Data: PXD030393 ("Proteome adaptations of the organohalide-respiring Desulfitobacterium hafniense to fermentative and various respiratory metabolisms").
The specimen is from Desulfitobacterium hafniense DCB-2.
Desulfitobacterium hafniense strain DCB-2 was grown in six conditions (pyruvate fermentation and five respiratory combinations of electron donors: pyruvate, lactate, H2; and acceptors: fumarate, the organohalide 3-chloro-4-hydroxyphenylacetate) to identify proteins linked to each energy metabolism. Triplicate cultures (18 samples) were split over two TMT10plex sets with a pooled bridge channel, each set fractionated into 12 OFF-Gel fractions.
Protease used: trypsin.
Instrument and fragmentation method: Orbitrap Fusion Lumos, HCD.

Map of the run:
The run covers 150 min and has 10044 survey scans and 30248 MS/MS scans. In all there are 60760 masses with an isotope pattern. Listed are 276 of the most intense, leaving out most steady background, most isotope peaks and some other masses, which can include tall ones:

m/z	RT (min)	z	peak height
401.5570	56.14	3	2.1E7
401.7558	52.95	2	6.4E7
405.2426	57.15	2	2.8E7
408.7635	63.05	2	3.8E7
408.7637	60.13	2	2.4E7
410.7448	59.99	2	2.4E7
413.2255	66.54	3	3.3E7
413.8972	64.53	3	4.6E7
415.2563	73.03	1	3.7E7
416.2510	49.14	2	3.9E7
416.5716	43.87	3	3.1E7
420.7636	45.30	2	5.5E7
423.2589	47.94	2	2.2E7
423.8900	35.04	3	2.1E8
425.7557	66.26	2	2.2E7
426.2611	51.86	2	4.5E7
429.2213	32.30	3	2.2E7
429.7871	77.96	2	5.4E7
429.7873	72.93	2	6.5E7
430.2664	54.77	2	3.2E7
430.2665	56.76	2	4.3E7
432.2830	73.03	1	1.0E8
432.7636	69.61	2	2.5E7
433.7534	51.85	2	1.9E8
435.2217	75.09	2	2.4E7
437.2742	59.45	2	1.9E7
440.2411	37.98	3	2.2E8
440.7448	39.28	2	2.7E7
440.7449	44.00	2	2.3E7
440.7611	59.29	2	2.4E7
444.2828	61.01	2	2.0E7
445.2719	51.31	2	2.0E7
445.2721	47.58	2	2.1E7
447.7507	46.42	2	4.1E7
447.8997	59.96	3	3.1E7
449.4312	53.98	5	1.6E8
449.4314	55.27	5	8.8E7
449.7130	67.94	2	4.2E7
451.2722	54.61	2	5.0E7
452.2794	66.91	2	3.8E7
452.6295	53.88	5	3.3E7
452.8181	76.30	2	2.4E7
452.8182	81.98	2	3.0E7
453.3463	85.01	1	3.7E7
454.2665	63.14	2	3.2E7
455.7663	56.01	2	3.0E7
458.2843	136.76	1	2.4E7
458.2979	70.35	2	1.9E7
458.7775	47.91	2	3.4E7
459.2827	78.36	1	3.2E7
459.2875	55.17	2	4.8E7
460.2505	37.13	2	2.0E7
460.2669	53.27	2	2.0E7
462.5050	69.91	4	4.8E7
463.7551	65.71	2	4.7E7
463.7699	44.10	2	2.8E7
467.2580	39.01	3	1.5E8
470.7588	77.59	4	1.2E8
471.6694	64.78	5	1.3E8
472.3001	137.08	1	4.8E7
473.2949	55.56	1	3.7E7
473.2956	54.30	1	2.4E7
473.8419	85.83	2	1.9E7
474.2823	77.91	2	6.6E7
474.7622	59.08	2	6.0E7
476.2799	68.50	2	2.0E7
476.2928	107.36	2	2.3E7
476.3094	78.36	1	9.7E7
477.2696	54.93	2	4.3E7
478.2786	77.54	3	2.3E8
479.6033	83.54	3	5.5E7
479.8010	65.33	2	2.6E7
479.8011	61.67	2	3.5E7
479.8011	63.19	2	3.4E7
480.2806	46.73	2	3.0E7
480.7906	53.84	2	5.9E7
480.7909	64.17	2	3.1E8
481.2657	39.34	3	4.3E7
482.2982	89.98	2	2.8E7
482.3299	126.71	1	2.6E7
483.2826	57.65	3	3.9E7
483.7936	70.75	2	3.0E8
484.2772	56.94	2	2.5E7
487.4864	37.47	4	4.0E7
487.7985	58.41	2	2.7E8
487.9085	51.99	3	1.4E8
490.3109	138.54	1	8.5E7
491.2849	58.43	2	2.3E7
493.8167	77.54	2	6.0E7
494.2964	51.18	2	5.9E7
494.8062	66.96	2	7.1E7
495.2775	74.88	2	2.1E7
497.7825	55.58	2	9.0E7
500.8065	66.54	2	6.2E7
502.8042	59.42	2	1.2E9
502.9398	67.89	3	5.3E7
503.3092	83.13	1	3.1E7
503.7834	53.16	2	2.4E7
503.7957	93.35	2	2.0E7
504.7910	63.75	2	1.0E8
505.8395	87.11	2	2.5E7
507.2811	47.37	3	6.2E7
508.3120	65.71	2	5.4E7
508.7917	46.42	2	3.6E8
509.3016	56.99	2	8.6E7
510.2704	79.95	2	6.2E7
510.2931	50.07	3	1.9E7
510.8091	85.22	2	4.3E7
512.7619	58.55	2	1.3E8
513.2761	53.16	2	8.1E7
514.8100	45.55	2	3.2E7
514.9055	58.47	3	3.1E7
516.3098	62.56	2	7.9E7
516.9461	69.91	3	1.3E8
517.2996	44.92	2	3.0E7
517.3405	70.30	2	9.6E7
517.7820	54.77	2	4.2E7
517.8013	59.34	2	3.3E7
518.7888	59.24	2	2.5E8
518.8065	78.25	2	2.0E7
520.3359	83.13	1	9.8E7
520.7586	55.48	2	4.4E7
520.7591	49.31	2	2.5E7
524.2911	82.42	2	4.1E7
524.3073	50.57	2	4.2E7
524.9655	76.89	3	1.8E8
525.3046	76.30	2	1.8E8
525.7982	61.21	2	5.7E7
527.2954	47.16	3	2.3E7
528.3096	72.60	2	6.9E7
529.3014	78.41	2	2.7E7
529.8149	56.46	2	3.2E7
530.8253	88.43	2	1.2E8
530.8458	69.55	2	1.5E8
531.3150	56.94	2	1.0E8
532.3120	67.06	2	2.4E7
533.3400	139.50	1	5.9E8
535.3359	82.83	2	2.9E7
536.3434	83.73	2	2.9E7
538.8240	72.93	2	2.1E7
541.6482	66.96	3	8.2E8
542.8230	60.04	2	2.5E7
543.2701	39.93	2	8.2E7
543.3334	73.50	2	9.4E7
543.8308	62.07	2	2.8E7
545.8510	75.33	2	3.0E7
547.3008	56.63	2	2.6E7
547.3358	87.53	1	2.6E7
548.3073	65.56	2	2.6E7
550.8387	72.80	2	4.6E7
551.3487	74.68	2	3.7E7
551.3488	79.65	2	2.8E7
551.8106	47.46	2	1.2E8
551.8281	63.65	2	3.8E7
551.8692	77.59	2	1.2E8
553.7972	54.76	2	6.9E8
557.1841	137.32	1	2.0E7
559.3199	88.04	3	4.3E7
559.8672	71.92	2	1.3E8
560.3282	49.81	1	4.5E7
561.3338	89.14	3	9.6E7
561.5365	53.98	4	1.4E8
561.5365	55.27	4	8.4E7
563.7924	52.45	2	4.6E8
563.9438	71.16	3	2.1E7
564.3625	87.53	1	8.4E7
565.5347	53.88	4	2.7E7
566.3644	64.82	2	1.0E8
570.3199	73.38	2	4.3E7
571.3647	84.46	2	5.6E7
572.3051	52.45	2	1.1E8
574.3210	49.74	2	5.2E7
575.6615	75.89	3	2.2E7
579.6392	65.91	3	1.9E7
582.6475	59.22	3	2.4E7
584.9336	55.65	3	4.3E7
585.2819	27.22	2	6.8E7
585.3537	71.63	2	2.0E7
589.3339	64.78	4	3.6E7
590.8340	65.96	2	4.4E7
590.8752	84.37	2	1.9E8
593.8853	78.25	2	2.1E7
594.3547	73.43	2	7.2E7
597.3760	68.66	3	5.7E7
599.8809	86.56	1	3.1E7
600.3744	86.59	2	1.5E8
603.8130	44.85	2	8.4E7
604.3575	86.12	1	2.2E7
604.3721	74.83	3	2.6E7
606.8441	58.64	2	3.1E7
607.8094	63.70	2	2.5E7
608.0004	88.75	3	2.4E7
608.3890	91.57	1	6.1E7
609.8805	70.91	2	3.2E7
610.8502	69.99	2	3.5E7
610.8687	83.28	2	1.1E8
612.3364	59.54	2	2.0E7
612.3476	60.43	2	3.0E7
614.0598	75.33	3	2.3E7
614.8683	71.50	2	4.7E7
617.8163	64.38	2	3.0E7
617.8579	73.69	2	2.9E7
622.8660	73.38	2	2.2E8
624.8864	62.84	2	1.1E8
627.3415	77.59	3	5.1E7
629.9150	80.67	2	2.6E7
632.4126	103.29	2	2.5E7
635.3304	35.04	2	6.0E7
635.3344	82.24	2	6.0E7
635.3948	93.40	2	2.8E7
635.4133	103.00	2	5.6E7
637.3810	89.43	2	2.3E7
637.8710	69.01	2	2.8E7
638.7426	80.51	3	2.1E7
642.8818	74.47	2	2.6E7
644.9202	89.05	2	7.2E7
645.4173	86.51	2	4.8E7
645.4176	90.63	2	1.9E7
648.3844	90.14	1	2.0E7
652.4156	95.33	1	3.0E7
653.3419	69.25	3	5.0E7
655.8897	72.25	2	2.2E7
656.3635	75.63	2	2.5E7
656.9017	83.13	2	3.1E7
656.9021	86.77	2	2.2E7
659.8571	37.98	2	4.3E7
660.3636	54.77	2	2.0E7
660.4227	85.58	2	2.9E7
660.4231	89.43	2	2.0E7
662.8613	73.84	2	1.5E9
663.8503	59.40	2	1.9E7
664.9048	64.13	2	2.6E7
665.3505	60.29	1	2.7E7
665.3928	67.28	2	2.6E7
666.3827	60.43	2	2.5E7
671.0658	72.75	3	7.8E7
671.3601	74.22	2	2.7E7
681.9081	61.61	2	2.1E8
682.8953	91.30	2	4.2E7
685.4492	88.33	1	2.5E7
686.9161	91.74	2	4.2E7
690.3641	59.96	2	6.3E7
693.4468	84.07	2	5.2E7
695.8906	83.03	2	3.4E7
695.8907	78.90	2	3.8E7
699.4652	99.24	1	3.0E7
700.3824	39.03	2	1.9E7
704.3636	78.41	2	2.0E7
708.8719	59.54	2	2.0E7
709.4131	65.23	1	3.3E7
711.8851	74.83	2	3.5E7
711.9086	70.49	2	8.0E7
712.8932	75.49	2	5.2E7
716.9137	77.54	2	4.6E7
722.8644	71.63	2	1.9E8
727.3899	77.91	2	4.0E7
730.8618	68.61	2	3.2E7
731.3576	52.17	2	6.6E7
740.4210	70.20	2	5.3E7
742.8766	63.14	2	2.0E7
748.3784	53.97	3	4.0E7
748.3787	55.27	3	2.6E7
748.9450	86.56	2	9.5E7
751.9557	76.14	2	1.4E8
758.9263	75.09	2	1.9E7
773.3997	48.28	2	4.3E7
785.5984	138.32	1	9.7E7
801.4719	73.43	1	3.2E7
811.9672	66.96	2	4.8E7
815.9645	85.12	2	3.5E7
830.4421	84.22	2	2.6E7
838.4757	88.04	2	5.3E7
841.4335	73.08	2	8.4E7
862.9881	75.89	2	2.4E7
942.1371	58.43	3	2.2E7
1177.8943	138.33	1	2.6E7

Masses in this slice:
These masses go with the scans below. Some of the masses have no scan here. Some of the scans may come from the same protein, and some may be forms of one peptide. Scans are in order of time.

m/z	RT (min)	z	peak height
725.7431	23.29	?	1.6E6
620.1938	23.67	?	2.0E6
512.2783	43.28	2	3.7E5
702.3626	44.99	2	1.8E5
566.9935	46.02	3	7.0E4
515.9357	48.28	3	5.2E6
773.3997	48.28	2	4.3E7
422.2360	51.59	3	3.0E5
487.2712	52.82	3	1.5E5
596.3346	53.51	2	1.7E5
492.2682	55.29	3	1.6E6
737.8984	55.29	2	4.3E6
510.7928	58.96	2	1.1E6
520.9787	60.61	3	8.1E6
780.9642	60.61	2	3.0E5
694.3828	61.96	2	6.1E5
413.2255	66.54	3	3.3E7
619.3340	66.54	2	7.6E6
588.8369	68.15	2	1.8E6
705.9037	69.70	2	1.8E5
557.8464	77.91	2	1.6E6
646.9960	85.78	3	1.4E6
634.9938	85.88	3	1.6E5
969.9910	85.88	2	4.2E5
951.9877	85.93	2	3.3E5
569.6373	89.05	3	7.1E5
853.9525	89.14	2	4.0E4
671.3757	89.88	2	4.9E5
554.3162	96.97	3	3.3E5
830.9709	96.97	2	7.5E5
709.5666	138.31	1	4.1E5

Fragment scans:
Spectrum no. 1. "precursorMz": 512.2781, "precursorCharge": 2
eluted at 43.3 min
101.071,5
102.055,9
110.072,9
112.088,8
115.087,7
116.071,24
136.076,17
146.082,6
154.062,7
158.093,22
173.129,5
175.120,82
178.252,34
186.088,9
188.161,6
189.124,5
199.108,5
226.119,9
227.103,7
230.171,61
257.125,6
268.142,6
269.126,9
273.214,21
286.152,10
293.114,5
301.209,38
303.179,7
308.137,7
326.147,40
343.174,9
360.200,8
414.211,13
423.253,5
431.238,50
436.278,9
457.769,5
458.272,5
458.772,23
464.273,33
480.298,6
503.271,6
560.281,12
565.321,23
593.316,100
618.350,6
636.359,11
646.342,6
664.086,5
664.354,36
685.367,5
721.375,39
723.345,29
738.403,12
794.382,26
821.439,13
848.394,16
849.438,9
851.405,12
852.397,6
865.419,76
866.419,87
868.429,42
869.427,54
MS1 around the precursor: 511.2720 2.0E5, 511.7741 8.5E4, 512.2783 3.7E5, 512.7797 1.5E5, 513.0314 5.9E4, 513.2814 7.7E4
Peak identities: 593.316 b3, 175.120 y1, 230.171 intact tag, 431.238 y4, 721.375 b5, 301.209 b1, 664.354 b4, 464.273 b2, 723.345 y6, 565.321 a3, 158.093 y1-NH3, 273.214 a1, 136.076 imm(Y), 414.211 y4-NH3, 821.439 a6, 560.281 y5, 636.359 a4, 286.152 y2-NH3, 849.438 b6, 343.174 y3-NH3, 186.088 int(GQ), 436.278 a2, 102.055 imm(E), 112.088 imm(R-NH3), 360.200 y3, 303.179 y2, 257.125 int(AGQ), 646.342 b4-H2O, 503.271 prec-H2O^2, 293.114 int(YE), 101.071 imm(Q)
Likeliest peptide: [+229.1629]-AYEAGQR
Chance of being right: 99%
Protein: Pyridoxal phosphate homeostasis protein (Dhaf_4047, B8FT41)

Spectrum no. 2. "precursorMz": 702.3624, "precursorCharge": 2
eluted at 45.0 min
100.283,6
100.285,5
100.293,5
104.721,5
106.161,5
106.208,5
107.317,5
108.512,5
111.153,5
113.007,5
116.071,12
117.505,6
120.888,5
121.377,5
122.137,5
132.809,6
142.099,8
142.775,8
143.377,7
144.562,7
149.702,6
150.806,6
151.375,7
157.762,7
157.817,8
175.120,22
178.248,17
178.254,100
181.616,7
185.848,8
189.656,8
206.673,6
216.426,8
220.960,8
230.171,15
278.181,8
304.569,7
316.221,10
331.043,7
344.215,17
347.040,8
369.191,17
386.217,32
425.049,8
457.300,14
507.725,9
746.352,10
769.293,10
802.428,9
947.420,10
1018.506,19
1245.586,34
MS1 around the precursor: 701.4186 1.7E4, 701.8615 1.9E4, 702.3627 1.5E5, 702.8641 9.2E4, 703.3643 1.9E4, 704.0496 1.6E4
Peak identities: 386.217 y3, 175.120 y1, 1018.506 b8, 369.191 y3-NH3, 344.215 b1, 230.171 intact tag, 457.300 b2, 947.420 y9, 746.352 y7, 316.221 a1, 802.428 b6
Likeliest peptide: [+229.1629]-NINSGSSEPNR
Chance of being right: 99%
Protein: Large ribosomal subunit protein uL11 (rplK, B8G1V0)

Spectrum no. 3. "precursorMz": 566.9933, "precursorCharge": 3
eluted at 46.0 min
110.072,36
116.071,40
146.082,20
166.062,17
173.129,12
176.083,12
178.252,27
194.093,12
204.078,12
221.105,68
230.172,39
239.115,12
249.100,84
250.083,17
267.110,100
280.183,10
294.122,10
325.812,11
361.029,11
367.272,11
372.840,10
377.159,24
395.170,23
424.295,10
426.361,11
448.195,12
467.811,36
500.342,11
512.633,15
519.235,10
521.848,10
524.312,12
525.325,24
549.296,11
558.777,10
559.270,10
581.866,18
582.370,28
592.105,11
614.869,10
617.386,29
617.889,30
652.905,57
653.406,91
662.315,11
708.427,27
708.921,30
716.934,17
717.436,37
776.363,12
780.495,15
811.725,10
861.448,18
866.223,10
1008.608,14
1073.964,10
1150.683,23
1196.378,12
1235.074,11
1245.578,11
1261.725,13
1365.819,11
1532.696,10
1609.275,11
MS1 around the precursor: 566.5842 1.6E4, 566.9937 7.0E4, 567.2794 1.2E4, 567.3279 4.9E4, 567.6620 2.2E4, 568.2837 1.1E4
Peak identities: 267.110 b2, 653.406 y8^2 isotope, 249.100 b2-H2O, 652.905 y8^2, 230.172 intact tag, 110.072 imm(H), 467.811 y4^2, 617.889 y7^2 isotope, 617.386 y7^2, 708.427 y9-NH3^2, 377.159 b3-H2O, 525.325 y5^2, 395.170 b3, 581.866 y6^2, 716.934 y9^2, 239.115 a2, 448.195 b4-H2O, 367.272 y2^2, 519.235 b5-H2O, 424.295 y3^2
Likeliest peptide: EHQAALDSNK[+229.1629]K[+229.1629]
Chance of being right: 99%
Protein: Peptidase M23 (Dhaf_4740, B8FYY3)

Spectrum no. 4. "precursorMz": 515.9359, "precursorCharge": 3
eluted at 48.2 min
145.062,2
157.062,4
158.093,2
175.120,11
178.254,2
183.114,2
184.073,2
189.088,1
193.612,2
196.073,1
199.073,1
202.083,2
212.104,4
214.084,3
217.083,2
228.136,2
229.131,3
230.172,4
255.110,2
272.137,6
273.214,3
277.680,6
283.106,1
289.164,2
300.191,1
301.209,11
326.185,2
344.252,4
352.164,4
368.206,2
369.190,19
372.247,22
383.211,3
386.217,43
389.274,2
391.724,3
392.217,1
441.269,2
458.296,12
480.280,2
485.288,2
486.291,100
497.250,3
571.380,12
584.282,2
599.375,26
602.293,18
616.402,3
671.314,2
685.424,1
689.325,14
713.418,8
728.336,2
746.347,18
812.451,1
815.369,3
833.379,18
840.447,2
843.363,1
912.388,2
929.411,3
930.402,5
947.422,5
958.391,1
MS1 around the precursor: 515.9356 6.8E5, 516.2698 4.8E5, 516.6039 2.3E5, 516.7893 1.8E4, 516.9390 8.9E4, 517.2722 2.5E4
Relative to scan 2, the neutral mass is about 142.08 Da heavier. Shared peaks include that scan's y1, y3, y7 and y9. Shifted by that mass: that scan's b1 to 486.291 (b3 here), b2 to 599.375 (b4 here).
Peak identities: 486.291 b3, 386.217 y3, 599.375 b4, 372.247 b2, 369.190 y3-NH3, 746.347 y7, 602.293 y5, 833.379 y8, 689.325 y6, 571.380 a4, 458.296 a3, 301.209 b1, 175.120 y1, 713.418 b5, 272.137 y2-NH3, 947.422 y9, 930.402 y9-NH3, 212.104 int(PN), 230.172 intact tag, 344.252 a2, 273.214 a1, 815.369 y8-H2O, 497.250 y4-H2O, 929.411 y9-H2O, 840.447 b7-NH3, 184.073 int(NS-H2O), 728.336 y7-H2O, 368.206 y3-H2O, 202.083 int(NS), 193.612 y3^2, 145.062 int(SG), 289.164 y2, 158.093 y1-NH3, 228.136 int(NI), 217.083 int(SE), 671.314 y6-H2O, 584.282 y5-H2O, 189.088 int(SE-CO), 199.073 int(SE-H2O), 685.424 a5
Likeliest peptide: [+229.1629]-AANINSGSSEPNR
Chance of being right: 99%
Protein: Large ribosomal subunit protein uL11 (rplK, B8G1V0)

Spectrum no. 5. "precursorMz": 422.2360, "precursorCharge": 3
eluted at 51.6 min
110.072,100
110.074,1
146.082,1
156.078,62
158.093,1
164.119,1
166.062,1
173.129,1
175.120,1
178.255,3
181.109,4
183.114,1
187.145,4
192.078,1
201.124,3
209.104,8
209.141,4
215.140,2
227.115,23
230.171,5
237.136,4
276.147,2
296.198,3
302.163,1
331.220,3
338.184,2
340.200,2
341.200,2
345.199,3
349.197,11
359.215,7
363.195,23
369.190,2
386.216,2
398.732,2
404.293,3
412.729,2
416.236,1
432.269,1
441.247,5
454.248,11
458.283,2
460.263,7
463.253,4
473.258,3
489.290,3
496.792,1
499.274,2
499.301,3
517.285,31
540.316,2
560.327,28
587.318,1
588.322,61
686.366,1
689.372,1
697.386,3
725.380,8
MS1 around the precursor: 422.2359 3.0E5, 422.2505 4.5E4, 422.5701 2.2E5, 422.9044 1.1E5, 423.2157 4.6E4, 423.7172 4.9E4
Peak identities: 110.072 imm(H), 156.078 y1, 588.322 b4, 517.285 b3, 560.327 a4, 363.195 b5^2, 227.115 y2, 454.248 b7-H2O^2, 725.380 b5, 209.104 y2-H2O, 359.215 b1, 460.263 b2, 230.171 intact tag, 441.247 y4, 209.141 int(HV-CO), 237.136 int(HV), 187.145 int(TI-CO), 463.253 b7^2, 489.290 a3, 331.220 a1, 697.386 a5, 201.124 int(VT), 412.729 b6^2, 540.316 y5, 215.140 int(TI), 338.184 int(HVT), 499.274 b3-H2O, 340.200 y3, 432.269 a2, 183.114 int(VT-H2O), 416.236 prec-H2O^3, 173.129 int(VT-CO)
Likeliest peptide: [+229.1629]-ETGAHVTIAH
Chance of being right: 99%
Protein: Dihydroorotase, multifunctional complex type (Dhaf_1798, B8FQF4)

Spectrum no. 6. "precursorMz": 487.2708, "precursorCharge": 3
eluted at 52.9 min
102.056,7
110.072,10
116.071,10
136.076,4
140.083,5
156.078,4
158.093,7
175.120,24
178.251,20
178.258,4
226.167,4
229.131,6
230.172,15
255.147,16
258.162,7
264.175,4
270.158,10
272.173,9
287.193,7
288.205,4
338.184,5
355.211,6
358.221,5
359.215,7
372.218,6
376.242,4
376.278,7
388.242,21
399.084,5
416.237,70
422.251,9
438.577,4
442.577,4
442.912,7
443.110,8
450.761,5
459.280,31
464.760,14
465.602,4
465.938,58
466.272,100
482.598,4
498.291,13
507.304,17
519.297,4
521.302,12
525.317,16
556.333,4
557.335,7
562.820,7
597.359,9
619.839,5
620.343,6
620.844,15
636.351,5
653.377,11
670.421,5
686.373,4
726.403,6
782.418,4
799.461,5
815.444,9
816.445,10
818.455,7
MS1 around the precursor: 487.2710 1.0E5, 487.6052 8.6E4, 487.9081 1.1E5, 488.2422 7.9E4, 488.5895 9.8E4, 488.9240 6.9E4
Peak identities: 465.938 prec-CH4SO^3, 175.120 y1, 255.147 y2-NH3, 525.317 y5-CH4SO, 230.172 intact tag, 464.760 b6^2, 498.291 b2-NH3, 521.302 b7^2, 653.377 y6-CH4SO, 272.173 y2, 597.359 b3-NH3, 158.093 y1-NH3, 102.056 imm(E), 359.215 b1, 258.162 b2^2, 355.211 y3-CH4SO, 726.403 b4-NH3, 372.218 b4^2, 782.418 y7-CH4SO
Likeliest peptide: [+229.1629]-ERVEQGLM[+15.9949]PR
Chance of being right: 95%
Protein: 4Fe-4S ferredoxin iron-sulfur binding domain protein (Dhaf_3470, B8FQ27)

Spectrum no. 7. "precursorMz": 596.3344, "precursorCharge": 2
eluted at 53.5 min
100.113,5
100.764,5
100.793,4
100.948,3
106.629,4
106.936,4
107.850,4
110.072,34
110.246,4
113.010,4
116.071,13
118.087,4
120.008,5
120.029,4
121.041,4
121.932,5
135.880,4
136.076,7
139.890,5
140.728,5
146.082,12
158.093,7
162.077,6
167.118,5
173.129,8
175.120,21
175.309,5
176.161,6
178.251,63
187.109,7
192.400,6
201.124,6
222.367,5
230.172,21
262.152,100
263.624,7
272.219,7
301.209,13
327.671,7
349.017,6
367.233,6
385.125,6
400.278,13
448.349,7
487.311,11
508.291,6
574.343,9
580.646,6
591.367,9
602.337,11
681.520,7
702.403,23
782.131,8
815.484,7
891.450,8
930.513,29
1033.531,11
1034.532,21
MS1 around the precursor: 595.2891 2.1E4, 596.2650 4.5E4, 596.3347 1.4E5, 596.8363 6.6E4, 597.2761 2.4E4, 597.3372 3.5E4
Peak identities: 262.152 y2, 930.513 b7, 702.403 b5, 230.172 intact tag, 175.120 y1, 301.209 b1, 400.278 b2, 487.311 b3, 574.343 b4, 891.450 y8, 815.484 b6, 158.093 y1-NH3
Likeliest peptide: [+229.1629]-AVSSQIDSR
Chance of being right: 99%
Protein: Cell divisionFtsK/SpoIIIE (Dhaf_2954, B8FYQ4)

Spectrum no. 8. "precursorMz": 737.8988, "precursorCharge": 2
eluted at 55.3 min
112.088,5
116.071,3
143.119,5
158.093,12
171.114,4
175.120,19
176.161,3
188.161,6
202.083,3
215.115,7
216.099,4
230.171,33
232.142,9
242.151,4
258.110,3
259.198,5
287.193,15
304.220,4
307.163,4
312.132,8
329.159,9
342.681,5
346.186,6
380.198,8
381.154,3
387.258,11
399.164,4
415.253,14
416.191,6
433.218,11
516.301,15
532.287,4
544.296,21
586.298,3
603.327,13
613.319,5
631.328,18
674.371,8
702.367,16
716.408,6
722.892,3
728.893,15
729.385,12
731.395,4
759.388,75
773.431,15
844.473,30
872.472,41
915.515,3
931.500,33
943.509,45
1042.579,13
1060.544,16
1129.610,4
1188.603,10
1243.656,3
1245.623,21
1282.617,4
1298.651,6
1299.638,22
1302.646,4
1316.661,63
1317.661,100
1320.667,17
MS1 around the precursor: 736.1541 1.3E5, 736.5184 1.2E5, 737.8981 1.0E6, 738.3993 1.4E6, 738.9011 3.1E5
Peak identities: 759.388 b6, 943.509 b8, 872.472 b7, 931.500 y10, 230.171 intact tag, 844.473 y9, 544.296 b3, 175.120 y1, 631.328 b4, 702.367 b5, 1060.544 y11, 773.431 y8, 287.193 b1, 516.301 a3, 728.893 prec-H2O^2, 415.253 b2, 603.327 y6, 1042.579 b9, 158.093 y1-NH3, 729.385 prec-NH3^2, 387.258 a2, 433.218 y4, 1188.603 y12, 329.159 y3-NH3, 232.142 y2, 674.371 a5, 215.115 y2-NH3, 346.186 y3, 416.191 y4-NH3, 716.408 y7, 143.119 int(GI-CO), 112.088 imm(R-NH3), 259.198 a1, 613.319 b4-H2O, 1129.610 b10, 532.287 y5, 242.151 int(AGI), 171.114 int(GI), 731.395 a6, 216.099 int(SAG), 915.515 a8, 258.110 int(QE), 586.298 y6-NH3, 202.083 int(SN), 1243.656 b11
Likeliest peptide: [+229.1629]-GQESAGIAVSNGR
Chance of being right: 99%
Protein: Amidophosphoribosyltransferase (purF, B8FP02)

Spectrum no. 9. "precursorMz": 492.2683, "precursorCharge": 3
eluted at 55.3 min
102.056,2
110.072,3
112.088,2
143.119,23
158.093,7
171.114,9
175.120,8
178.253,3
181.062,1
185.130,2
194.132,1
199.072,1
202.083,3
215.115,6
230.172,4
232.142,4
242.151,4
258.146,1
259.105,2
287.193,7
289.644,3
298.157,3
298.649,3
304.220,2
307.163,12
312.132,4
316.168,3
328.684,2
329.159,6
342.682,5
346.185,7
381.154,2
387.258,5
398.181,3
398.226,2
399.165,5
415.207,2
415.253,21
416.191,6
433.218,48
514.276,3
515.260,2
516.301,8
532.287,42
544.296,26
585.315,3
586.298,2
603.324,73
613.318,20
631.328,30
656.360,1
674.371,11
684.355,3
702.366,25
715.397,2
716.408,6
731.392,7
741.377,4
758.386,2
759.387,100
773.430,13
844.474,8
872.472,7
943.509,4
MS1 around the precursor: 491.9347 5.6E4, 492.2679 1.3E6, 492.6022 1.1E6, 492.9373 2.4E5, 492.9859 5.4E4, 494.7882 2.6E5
The same neutral mass as scan 8, in a different charge state and at about the same time. Recurring here: scan 8's y2, y3, y4, y5, y6, y7, y8 and y9.
Peak identities: 759.387 b6, 603.324 y6, 433.218 y4, 532.287 y5, 631.328 b4, 544.296 b3, 702.366 b5, 143.119 int(GI-CO), 415.253 b2, 613.318 b4-H2O, 773.430 y8, 674.371 a5, 171.114 int(GI), 516.301 a3, 844.474 y9, 175.120 y1, 872.472 b7, 346.185 y3, 158.093 y1-NH3, 287.193 b1, 731.392 a6, 329.159 y3-NH3, 716.408 y7, 416.191 y4-NH3, 215.115 y2-NH3, 387.258 a2, 230.172 intact tag, 741.377 b6-H2O, 943.509 b8, 232.142 y2, 242.151 int(AGI), 202.083 int(SN), 684.355 b5-H2O, 514.276 y5-H2O, 585.315 y6-H2O, 586.298 y6-NH3, 102.056 imm(E), 185.130 int(IA), 259.105 int(SNG), 398.226 b2-NH3, 415.207 y4-H2O, 112.088 imm(R-NH3), 515.260 y5-NH3, 258.146 int(AVS)
Likeliest peptide: [+229.1629]-GQESAGIAVSNGR
Chance of being right: 99%
Protein: Amidophosphoribosyltransferase (purF, B8FP02)

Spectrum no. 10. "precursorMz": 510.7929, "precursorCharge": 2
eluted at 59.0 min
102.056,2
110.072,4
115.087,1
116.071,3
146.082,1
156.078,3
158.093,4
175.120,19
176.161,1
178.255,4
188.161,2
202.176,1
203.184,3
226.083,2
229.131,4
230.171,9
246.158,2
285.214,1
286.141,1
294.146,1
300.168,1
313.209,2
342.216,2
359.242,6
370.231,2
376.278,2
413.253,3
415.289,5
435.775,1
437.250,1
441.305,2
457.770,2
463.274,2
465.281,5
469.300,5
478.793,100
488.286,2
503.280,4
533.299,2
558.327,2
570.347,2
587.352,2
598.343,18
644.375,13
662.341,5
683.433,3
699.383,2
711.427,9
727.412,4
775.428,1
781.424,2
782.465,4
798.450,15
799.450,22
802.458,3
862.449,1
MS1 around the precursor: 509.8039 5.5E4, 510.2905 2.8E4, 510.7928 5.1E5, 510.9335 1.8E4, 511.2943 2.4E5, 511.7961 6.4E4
Peak identities: 478.793 prec-CH4SO^2, 175.120 y1, 598.343 b4-CH4SO, 644.375 y6, 230.171 intact tag, 711.427 b5-CH4SO, 359.242 y3, 469.300 b3-CH4SO, 662.341 b4, 158.093 y1-NH3, 229.131 y2-NH3, 782.465 b6-CH4SO, 246.158 y2, 342.216 y3-NH3, 370.231 b2-CH4SO, 587.352 y5, 102.056 imm(E), 533.299 b3, 488.286 y4, 775.428 b5
Likeliest peptide: [+229.1629]-M[+15.9949]GVELAR
Chance of being right: 99%
Protein: Amidophosphoribosyltransferase (purF, B8FP02)

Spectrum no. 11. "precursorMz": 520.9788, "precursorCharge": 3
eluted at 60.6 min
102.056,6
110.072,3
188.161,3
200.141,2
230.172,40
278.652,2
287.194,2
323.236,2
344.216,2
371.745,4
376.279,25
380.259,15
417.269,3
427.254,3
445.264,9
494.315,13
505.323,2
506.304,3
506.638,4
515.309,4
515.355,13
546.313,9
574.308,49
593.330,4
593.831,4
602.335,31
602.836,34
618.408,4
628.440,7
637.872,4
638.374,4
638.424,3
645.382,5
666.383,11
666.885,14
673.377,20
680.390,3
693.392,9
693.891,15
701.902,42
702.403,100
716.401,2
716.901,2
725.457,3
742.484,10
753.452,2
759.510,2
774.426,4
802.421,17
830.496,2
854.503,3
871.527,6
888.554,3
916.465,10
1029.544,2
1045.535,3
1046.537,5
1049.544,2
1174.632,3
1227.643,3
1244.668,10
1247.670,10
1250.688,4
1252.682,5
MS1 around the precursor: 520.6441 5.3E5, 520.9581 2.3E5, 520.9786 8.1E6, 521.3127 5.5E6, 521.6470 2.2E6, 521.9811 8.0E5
Peak identities: 574.308 b4, 230.172 intact tag, 376.279 y1, 673.377 b5, 802.421 b6, 380.259 y4^2, 515.355 y2-NH3, 494.315 y6^2, 916.465 b7, 742.484 y4-NH3, 445.264 b3, 546.313 a4, 628.440 y3-NH3, 871.527 y5-NH3, 102.056 imm(E), 645.382 a5, 638.374 y9^2 isotope, 593.831 b9^2 isotope, 637.872 y9^2, 774.426 a6, 515.309 prec-NH3^3, 593.330 b9^2, 371.745 y4-NH3^2, 417.269 a3, 427.254 b3-H2O, 888.554 y5, 287.194 b1, 344.216 b2, 323.236 y3^2, 1029.544 b8, 759.510 y4
Likeliest peptide: [+229.1629]-GGTEVENLRK[+229.1629]
Chance of being right: 99%
Protein: Small ribosomal subunit protein uS3 (rpsC, B8G1X2)

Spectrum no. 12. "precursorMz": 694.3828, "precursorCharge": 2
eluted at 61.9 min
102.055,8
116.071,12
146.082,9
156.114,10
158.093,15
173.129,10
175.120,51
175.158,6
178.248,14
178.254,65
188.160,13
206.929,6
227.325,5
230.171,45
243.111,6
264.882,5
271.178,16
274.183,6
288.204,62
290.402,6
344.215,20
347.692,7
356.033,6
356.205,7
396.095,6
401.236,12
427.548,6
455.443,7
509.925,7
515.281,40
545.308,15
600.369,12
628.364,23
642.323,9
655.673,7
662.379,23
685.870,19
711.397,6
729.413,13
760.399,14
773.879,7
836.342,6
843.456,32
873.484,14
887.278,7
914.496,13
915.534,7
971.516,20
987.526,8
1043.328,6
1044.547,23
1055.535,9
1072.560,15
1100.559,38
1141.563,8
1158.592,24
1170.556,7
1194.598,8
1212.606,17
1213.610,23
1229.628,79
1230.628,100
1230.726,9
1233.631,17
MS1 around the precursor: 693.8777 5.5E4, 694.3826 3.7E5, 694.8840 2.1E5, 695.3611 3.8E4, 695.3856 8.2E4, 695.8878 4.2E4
Peak identities: 288.204 y2, 175.120 y1, 230.171 intact tag, 515.281 b3, 1100.559 b9, 843.456 b6, 628.364 b4, 1044.547 y10, 344.215 b1, 971.516 b8, 685.870 prec-NH3^2, 271.178 y2-NH3, 1072.560 a9, 158.093 y1-NH3, 545.308 y5, 760.399 y7, 873.484 y8, 729.413 b5, 914.496 b7, 600.369 a4, 401.236 b2, 642.323 y6-NH3, 102.055 imm(E), 987.526 y9, 711.397 b5-H2O, 243.111 int(NAG)
Likeliest peptide: [+229.1629]-NGNLTNAGELR
Chance of being right: 99%
Protein: Amidophosphoribosyltransferase (purF, B8FP02)

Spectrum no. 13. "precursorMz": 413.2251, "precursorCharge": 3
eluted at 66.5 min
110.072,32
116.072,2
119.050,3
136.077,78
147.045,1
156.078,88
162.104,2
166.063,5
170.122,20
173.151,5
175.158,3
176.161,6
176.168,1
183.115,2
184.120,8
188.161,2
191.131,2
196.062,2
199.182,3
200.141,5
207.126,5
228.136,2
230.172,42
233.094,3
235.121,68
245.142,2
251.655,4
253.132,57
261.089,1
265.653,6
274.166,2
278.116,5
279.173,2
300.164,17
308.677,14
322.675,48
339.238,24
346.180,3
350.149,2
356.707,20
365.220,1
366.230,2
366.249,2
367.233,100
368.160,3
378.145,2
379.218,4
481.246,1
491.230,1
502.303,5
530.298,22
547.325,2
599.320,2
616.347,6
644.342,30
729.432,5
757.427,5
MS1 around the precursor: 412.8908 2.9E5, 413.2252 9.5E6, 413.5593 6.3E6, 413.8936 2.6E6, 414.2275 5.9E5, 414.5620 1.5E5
Peak identities: 367.233 b1, 156.078 y1, 136.077 imm(Y), 235.121 y2-H2O, 253.132 y2, 322.675 b3^2, 230.172 intact tag, 110.072 imm(H), 644.342 b3, 339.238 a1, 530.298 b2, 184.120 b1^2, 616.347 a3, 265.653 b2^2, 757.427 b4, 502.303 a2, 200.141 int(NL-CO), 278.116 int(YN), 729.432 a4, 379.218 b4^2, 368.160 y3, 346.180 y6-NH3^2, 228.136 int(NL), 350.149 y3-H2O, 481.246 y4
Likeliest peptide: [+229.1629]-HYNLIDPH
Chance of being right: 99%
Protein: Ribonucleoside-diphosphate reductase (Dhaf_0267, B8G0R6)

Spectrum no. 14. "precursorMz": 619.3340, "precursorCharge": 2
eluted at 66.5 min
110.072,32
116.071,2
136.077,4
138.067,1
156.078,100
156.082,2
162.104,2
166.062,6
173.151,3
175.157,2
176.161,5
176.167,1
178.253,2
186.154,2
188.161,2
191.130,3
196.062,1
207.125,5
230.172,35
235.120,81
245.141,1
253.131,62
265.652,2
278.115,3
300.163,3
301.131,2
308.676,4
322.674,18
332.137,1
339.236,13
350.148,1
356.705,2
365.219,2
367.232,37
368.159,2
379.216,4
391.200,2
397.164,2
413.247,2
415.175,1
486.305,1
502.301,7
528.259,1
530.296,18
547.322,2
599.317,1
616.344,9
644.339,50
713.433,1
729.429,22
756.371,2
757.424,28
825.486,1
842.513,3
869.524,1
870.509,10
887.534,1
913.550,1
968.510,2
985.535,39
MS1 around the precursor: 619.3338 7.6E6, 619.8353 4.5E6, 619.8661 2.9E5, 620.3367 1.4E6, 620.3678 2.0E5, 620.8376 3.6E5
The same neutral mass as scan 13, at another charge and at about the same time. Shared peaks include scan 13's b1, b2, b3, b4, b4^2, y1, y2 and y3.
Peak identities: 156.078 y1, 235.120 y2-H2O, 253.131 y2, 644.339 b3, 985.535 b6, 367.232 b1, 230.172 intact tag, 110.072 imm(H), 757.424 b4, 729.429 a4, 530.296 b2, 339.236 a1, 870.509 b5, 616.344 a3, 502.301 a2, 136.077 imm(Y), 379.216 b4^2, 842.513 a5, 278.115 int(YN), 968.510 b6-NH3, 391.200 int(YNL), 368.159 y3, 138.067 y1-H2O, 350.148 y3-H2O
Likeliest peptide: [+229.1629]-HYNLIDPH
Chance of being right: 99%
Protein: Ribonucleoside-diphosphate reductase (Dhaf_0267, B8G0R6)

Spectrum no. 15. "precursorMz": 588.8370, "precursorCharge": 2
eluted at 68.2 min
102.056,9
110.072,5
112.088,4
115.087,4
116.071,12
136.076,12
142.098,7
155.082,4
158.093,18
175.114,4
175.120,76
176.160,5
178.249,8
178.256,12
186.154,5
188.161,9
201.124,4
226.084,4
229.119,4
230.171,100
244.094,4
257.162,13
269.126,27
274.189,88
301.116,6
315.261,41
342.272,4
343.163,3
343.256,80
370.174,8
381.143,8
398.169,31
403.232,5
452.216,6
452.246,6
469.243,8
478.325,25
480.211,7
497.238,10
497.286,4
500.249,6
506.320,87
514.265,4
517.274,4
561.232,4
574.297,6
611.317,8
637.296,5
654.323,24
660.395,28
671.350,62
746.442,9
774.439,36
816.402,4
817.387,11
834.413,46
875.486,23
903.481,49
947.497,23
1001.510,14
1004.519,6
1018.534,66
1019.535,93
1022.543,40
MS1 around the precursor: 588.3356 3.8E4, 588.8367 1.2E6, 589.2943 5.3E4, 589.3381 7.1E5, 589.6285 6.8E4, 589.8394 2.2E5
Peak identities: 230.171 intact tag, 274.189 y2, 506.320 b2, 343.256 b1, 175.120 y1, 671.350 y6, 903.481 b6, 834.413 y7, 315.261 a1, 774.439 b5, 398.169 int(PGNE), 660.395 b4, 269.126 int(PGN), 478.325 a2, 654.323 y6-NH3, 875.486 a6, 158.093 y1-NH3, 257.162 y2-NH3, 136.076 imm(Y), 817.387 y7-NH3, 497.238 int(PGNEV), 746.442 a5, 102.056 imm(E), 574.297 y5, 301.116 int(GNE), 500.249 y4-NH3, 403.232 y3, 201.124 int(EV-CO), 226.084 int(NE-H2O), 112.088 imm(R-NH3), 816.402 y7-H2O, 244.094 int(NE), 155.082 int(PG), 517.274 y4, 229.119 int(EV), 343.163 int(NEV)
Likeliest peptide: [+229.1629]-LYPGNEVR
Chance of being right: 99%
Protein: Glutamine--tRNA ligase (glnS, B8G0E0)

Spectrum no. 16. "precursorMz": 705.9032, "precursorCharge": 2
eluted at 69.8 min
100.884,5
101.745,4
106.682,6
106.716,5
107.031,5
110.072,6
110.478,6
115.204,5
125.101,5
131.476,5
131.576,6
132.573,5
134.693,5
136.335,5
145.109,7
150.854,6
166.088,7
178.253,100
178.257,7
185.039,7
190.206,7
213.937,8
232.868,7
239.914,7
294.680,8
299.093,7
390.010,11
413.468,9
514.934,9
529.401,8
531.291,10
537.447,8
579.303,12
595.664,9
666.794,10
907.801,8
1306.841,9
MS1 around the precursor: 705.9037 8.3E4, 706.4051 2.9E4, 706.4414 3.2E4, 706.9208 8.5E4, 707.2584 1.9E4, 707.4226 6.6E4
Peak identities: -
Likeliest peptide: no reliable match

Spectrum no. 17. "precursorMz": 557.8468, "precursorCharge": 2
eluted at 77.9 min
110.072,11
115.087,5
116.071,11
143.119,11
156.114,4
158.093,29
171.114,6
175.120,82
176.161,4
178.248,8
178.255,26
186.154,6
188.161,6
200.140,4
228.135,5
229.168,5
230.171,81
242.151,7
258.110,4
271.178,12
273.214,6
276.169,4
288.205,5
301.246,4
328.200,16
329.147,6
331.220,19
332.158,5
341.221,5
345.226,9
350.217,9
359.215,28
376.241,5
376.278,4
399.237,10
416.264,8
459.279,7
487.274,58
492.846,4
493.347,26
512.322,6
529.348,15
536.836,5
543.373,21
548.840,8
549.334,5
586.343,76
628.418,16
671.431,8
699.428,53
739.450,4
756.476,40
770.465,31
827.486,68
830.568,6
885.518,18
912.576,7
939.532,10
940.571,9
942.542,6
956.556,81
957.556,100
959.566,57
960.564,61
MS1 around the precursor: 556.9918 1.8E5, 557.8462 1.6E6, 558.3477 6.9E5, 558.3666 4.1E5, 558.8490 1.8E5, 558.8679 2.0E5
Peak identities: 175.120 y1, 230.171 intact tag, 586.343 b3, 827.486 b6, 487.274 b2, 699.428 b4, 756.476 y7, 770.465 b5, 158.093 y1-NH3, 359.215 b1, 331.220 a1, 328.200 y3-NH3, 628.418 y6, 529.348 y5, 271.178 y2-NH3, 143.119 int(GL-CO), 399.237 y4-NH3, 345.226 y3, 940.571 b7, 548.840 prec-H2O^2, 671.431 a4, 416.264 y4, 242.151 int(LAG), 459.279 a2, 912.576 a7, 171.114 int(GL), 512.322 y5-NH3, 341.221 int(QVL), 228.135 int(QV), 549.334 prec-NH3^2, 288.205 y2, 739.450 y7-NH3, 200.140 int(QV-CO)
Likeliest peptide: [+229.1629]-EQVLAGLR
Chance of being right: 99%
Protein: Cell shape-determining protein MreC (Dhaf_4350, B8FVF3)

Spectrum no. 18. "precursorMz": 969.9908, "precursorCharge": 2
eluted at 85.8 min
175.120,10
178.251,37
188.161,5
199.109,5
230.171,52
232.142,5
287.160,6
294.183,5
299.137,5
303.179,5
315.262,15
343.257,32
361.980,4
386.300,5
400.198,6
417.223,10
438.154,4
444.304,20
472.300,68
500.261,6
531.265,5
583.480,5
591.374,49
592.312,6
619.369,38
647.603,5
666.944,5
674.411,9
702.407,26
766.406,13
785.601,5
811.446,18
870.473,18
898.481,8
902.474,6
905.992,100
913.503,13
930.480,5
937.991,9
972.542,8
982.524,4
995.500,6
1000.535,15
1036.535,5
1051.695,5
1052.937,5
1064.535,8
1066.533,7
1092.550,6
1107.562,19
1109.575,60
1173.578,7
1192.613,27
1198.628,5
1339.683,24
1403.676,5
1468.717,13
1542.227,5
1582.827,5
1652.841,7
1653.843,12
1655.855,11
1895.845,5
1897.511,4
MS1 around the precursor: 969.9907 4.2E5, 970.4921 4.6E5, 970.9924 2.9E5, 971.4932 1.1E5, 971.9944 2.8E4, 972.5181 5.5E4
Peak identities: 472.300 b2, 1109.575 y11-CH4SO, 230.171 intact tag, 591.374 a3, 619.369 b3, 343.257 b1, 702.407 b4-CH4SO, 444.304 a2, 811.446 y8-CH4SO, 1000.535 b7-CH4SO, 315.262 a1, 766.406 b4, 913.503 b6-CH4SO, 417.223 y4, 175.120 y1, 937.991 prec-CH4SO^2, 898.481 y9-CH4SO, 1064.535 b7, 1173.578 y11, 500.261 y5-CH4SO, 400.198 y4-NH3, 232.142 y2, 1403.676 y13-CH4SO, 299.137 int(PNS), 1036.535 a7, 303.179 y3
Likeliest peptide: [+229.1629]-LEFM[+15.9949]PNSPTLM[+15.9949]NAGR
Chance of being right: 99%
Protein: Ribonucleoside-diphosphate reductase (Dhaf_0267, B8G0R6)

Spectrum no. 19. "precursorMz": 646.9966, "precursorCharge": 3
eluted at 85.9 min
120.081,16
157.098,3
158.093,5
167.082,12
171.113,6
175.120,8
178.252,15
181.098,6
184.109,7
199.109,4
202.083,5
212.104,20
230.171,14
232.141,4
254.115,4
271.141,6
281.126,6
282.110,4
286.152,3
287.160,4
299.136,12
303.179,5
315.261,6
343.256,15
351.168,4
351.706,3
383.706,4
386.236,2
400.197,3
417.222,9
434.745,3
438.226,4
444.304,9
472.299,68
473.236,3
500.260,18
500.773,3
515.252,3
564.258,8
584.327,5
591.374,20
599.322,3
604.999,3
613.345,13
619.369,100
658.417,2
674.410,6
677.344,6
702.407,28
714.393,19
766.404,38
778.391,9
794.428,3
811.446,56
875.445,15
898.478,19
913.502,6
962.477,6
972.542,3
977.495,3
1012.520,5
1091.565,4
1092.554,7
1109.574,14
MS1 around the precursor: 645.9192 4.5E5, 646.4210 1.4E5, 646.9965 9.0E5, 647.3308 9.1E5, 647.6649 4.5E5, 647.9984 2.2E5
Same neutral mass as scan 18, at another charge and at about the same time. The peaks in common include scan 18's b1, b2, b3, b4, y1, y2, y3 and y4.
Peak identities: 619.369 b3, 472.299 b2, 811.446 y8-CH4SO, 766.404 b4, 702.407 b4-CH4SO, 212.104 int(PN), 591.374 a3, 898.478 y9-CH4SO, 714.393 y7-CH4SO, 500.260 y5-CH4SO, 120.081 imm(F), 875.445 y8, 343.256 b1, 230.171 intact tag, 1109.574 y11-CH4SO, 613.345 y6-CH4SO, 299.136 int(PNS), 417.222 y4, 778.391 y7, 444.304 a2, 175.120 y1, 564.258 y5, 184.109 int(PN-CO), 315.261 a1, 962.477 y9, 171.113 int(PT-CO), 677.344 y6, 181.098 int(PT-H2O), 913.502 b6-CH4SO, 281.126 int(PNS-H2O), 1012.520 y10-CH4SO, 202.083 int(NS), 303.179 y3, 158.093 y1-NH3, 199.109 int(PT), 232.141 y2, 438.226 y8^2, 977.495 b6, 400.197 y4-NH3, 286.152 y3-NH3
Likeliest peptide: [+229.1629]-LEFM[+15.9949]PNSPTLM[+15.9949]NAGR
Chance of being right: 99%
Protein: Ribonucleoside-diphosphate reductase (Dhaf_0267, B8G0R6)

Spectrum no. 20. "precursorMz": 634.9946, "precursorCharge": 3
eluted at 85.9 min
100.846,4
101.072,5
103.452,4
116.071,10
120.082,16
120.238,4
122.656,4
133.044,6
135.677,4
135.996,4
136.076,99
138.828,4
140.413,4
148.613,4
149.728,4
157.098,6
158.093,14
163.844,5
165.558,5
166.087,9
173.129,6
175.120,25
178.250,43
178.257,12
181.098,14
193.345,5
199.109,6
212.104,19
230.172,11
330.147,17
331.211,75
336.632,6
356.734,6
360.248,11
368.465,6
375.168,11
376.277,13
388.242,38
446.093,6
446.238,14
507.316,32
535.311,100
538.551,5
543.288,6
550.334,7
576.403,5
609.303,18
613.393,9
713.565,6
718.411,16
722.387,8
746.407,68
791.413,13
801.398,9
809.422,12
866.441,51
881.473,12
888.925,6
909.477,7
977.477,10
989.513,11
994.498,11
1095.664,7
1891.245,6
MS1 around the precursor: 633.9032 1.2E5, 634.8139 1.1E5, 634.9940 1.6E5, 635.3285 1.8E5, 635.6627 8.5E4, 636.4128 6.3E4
Peak identities: 535.311 b3, 136.076 imm(Y), 331.211 y3, 746.407 b5, 866.441 y8, 388.242 b2, 507.316 a3, 175.120 y1, 212.104 int(PN), 609.303 y5, 120.082 imm(F), 718.411 a5, 158.093 y1-NH3, 446.238 y4, 791.413 y7-H2O, 809.422 y7, 881.473 a6, 230.172 intact tag, 994.498 y9, 375.168 int(PNY), 360.248 a2, 977.477 y9-NH3, 722.387 y6, 909.477 b6, 157.098 int(GV), 101.072 imm(Q)
Likeliest peptide: [+229.1629]-GTFPNYQGSIYDGVR
Chance of being right: 99%
Protein: Ribonucleoside-diphosphate reductase (Dhaf_0267, B8G0R6)

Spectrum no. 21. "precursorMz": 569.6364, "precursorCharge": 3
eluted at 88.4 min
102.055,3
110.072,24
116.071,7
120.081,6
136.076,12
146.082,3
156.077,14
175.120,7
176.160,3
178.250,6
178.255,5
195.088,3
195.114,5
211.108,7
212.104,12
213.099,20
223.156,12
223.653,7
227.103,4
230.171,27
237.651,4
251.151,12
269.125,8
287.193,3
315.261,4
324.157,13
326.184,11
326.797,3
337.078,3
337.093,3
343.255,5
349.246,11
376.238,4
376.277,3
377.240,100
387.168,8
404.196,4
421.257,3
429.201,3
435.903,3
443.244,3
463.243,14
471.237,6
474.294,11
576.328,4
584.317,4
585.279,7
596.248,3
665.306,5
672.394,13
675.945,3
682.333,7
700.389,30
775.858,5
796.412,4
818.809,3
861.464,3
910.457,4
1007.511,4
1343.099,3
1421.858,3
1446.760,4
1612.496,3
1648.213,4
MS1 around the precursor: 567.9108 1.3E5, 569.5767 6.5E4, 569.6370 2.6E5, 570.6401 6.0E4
Peak identities: 377.240 b1, 700.389 b4, 230.171 intact tag, 110.072 imm(H), 213.099 y2, 463.243 y4, 156.077 y1, 324.157 int(PPE), 672.394 a4, 212.104 int(PN), 223.156 int(LH-CO), 251.151 int(LH), 136.076 imm(Y), 326.184 y3, 349.246 a1, 474.294 b2, 269.125 int(PNG), 682.333 int(PNGYLH), 120.081 imm(F), 471.237 int(GYLH), 195.114 int(PP), 227.103 int(PE), 1007.511 y9, 910.457 y8, 796.412 y7, 576.328 y5, 195.088 y2-H2O, 421.257 int(LHIG), 102.055 imm(E)
Likeliest peptide: [+229.1629]-FPPEPNGYLHIGH
Chance of being right: 99%
Protein: Glutamine--tRNA ligase (glnS, B8G0E0)

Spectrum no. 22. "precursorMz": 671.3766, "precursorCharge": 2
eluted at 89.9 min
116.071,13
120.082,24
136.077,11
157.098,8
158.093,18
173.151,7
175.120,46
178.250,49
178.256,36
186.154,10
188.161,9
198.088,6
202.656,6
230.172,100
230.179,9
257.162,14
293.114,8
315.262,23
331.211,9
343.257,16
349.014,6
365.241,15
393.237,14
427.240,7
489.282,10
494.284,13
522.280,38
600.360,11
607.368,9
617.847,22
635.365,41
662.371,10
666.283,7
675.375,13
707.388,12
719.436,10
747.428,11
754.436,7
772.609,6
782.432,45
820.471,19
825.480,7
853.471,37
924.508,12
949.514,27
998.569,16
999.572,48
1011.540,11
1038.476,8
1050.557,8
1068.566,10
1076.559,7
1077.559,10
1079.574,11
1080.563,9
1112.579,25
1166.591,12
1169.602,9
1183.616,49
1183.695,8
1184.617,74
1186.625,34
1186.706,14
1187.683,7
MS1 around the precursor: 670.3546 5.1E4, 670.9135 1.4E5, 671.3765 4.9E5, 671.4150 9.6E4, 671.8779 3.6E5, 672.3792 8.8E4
Peak identities: 230.172 intact tag, 175.120 y1, 782.432 b4, 635.365 b3, 522.280 b2, 853.471 b5, 949.514 y9, 120.082 imm(F), 820.471 y8, 158.093 y1-NH3, 365.241 a1, 393.237 b1, 257.162 y2-NH3, 494.284 a2, 924.508 b6, 707.388 y7, 1011.540 b7, 136.077 imm(Y), 1068.566 b8, 489.282 y5, 662.371 prec-H2O^2, 607.368 a3, 331.211 y3, 1050.557 b8-H2O, 754.436 a4, 825.480 a5
Likeliest peptide: [+229.1629]-YELFAASGVR
Chance of being right: 99%
Protein: Cell divisionFtsK/SpoIIIE (Dhaf_2954, B8FYQ4)

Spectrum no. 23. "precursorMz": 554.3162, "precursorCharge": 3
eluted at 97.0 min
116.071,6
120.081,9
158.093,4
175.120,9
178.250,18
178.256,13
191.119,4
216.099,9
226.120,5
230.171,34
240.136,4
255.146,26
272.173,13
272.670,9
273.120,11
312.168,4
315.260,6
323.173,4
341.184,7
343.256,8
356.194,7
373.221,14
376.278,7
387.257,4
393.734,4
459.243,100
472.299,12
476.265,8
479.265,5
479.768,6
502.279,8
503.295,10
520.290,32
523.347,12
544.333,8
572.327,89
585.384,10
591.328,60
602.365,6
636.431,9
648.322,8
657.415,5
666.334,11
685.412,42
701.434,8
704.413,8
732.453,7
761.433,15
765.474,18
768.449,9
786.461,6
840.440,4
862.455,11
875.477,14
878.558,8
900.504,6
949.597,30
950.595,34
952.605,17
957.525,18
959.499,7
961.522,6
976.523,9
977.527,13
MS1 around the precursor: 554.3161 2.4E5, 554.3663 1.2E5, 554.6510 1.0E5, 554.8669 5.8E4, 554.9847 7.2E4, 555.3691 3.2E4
Peak identities: 459.243 b2, 572.327 b3, 591.328 y5, 685.412 b4, 230.171 intact tag, 520.290 y4, 255.146 y2-NH3, 957.525 b7, 761.433 y7, 875.477 y8, 373.221 y3, 272.173 y2, 273.120 int(TNG), 120.081 imm(F), 976.523 y9, 768.449 b5-H2O, 216.099 int(TN), 175.120 y1, 544.333 a3, 502.279 y4-H2O, 704.413 y6, 356.194 y3-NH3, 959.499 y9-NH3, 786.461 b5, 900.504 b6, 657.415 a4, 158.093 y1-NH3
Likeliest peptide: [+229.1629]-NDIITNGLAFTPR
Chance of being right: 99%
Protein: Radical SAM domain protein (Dhaf_4175, B8FTU1)
Looks chimeric with: [+229.1629]-EGYSPVVVVSAIGR (3+, m/z 554.66): 503.295 y5, 602.365 y6, 666.334 b4, 701.434 y7, 862.455 b6, 961.522 b7

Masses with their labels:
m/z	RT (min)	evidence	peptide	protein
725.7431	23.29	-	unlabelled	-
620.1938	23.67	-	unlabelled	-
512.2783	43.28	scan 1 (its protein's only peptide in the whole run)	[+229.1629]-AYEAGQR	Pyridoxal phosphate homeostasis protein (B8FT41) (rests on one peptide)
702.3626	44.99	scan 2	[+229.1629]-NINSGSSEPNR	rplK
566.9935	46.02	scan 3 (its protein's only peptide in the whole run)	EHQAALDSNK[+229.1629]K[+229.1629]	Peptidase M23 (B8FYY3) (rests on one peptide)
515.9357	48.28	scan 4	[+229.1629]-AANINSGSSEPNR	rplK
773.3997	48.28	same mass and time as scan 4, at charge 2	[+229.1629]-AANINSGSSEPNR	rplK
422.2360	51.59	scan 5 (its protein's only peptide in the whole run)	[+229.1629]-ETGAHVTIAH	Dihydroorotase, multifunctional complex type (B8FQF4) (rests on one peptide)
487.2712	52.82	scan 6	[+229.1629]-ERVEQGLM[+15.9949]PR	4Fe-4S ferredoxin iron-sulfur binding domain protein (B8FQ27)
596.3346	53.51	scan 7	[+229.1629]-AVSSQIDSR	Cell divisionFtsK/SpoIIIE (B8FYQ4)
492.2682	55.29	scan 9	[+229.1629]-GQESAGIAVSNGR	purF
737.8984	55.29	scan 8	[+229.1629]-GQESAGIAVSNGR	purF
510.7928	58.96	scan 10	[+229.1629]-M[+15.9949]GVELAR	purF
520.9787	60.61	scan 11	[+229.1629]-GGTEVENLRK[+229.1629]	rpsC
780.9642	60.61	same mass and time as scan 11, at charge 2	[+229.1629]-GGTEVENLRK[+229.1629]	rpsC
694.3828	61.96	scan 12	[+229.1629]-NGNLTNAGELR	purF
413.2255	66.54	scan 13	[+229.1629]-HYNLIDPH	Ribonucleoside-diphosphate reductase (B8G0R6)
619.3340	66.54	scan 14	[+229.1629]-HYNLIDPH	Ribonucleoside-diphosphate reductase (B8G0R6)
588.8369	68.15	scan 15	[+229.1629]-LYPGNEVR	glnS
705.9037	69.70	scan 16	unlabelled	-
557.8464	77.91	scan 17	[+229.1629]-EQVLAGLR	Cell shape-determining protein MreC (B8FVF3)
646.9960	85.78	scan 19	[+229.1629]-LEFM[+15.9949]PNSPTLM[+15.9949]NAGR	Ribonucleoside-diphosphate reductase (B8G0R6)
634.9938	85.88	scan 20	[+229.1629]-GTFPNYQGSIYDGVR	Ribonucleoside-diphosphate reductase (B8G0R6)
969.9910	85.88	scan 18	[+229.1629]-LEFM[+15.9949]PNSPTLM[+15.9949]NAGR	Ribonucleoside-diphosphate reductase (B8G0R6)
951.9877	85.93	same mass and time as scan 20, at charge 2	[+229.1629]-GTFPNYQGSIYDGVR	Ribonucleoside-diphosphate reductase (B8G0R6)
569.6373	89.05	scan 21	[+229.1629]-FPPEPNGYLHIGH	glnS
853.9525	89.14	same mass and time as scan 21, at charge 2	[+229.1629]-FPPEPNGYLHIGH	glnS
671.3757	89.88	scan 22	[+229.1629]-YELFAASGVR	Cell divisionFtsK/SpoIIIE (B8FYQ4)
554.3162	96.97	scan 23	[+229.1629]-NDIITNGLAFTPR	Radical SAM domain protein (B8FTU1)
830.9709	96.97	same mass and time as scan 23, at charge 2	[+229.1629]-NDIITNGLAFTPR	Radical SAM domain protein (B8FTU1)
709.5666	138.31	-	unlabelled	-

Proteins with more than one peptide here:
- Scans 2 and 4: 2 peptides of Large ribosomal subunit protein uL11 (rplK, B8G1V0). These scans cover residues 82-94 of its 142 residues.
- Scans 7 and 22: 2 peptides of Cell divisionFtsK/SpoIIIE (Dhaf_2954, B8FYQ4). These scans cover residues 618-627 and 721-729 of its 874 residues.
- Scans 8, 9, 10 and 12: 3 peptides of Amidophosphoribosyltransferase (purF, B8FP02). These scans cover residues 40-52, 116-126 and 276-282 of its 472 residues.
- Scans 13, 14, 18, 19 and 20: 3 peptides of Ribonucleoside-diphosphate reductase (Dhaf_0267, B8G0R6). These scans cover residues 79-93, 224-231 and 771-785 of its 1153 residues.
- Scans 15 and 21: 2 peptides of Glutamine--tRNA ligase (glnS, B8G0E0). These scans cover residues 31-43 and 403-410 of its 540 residues.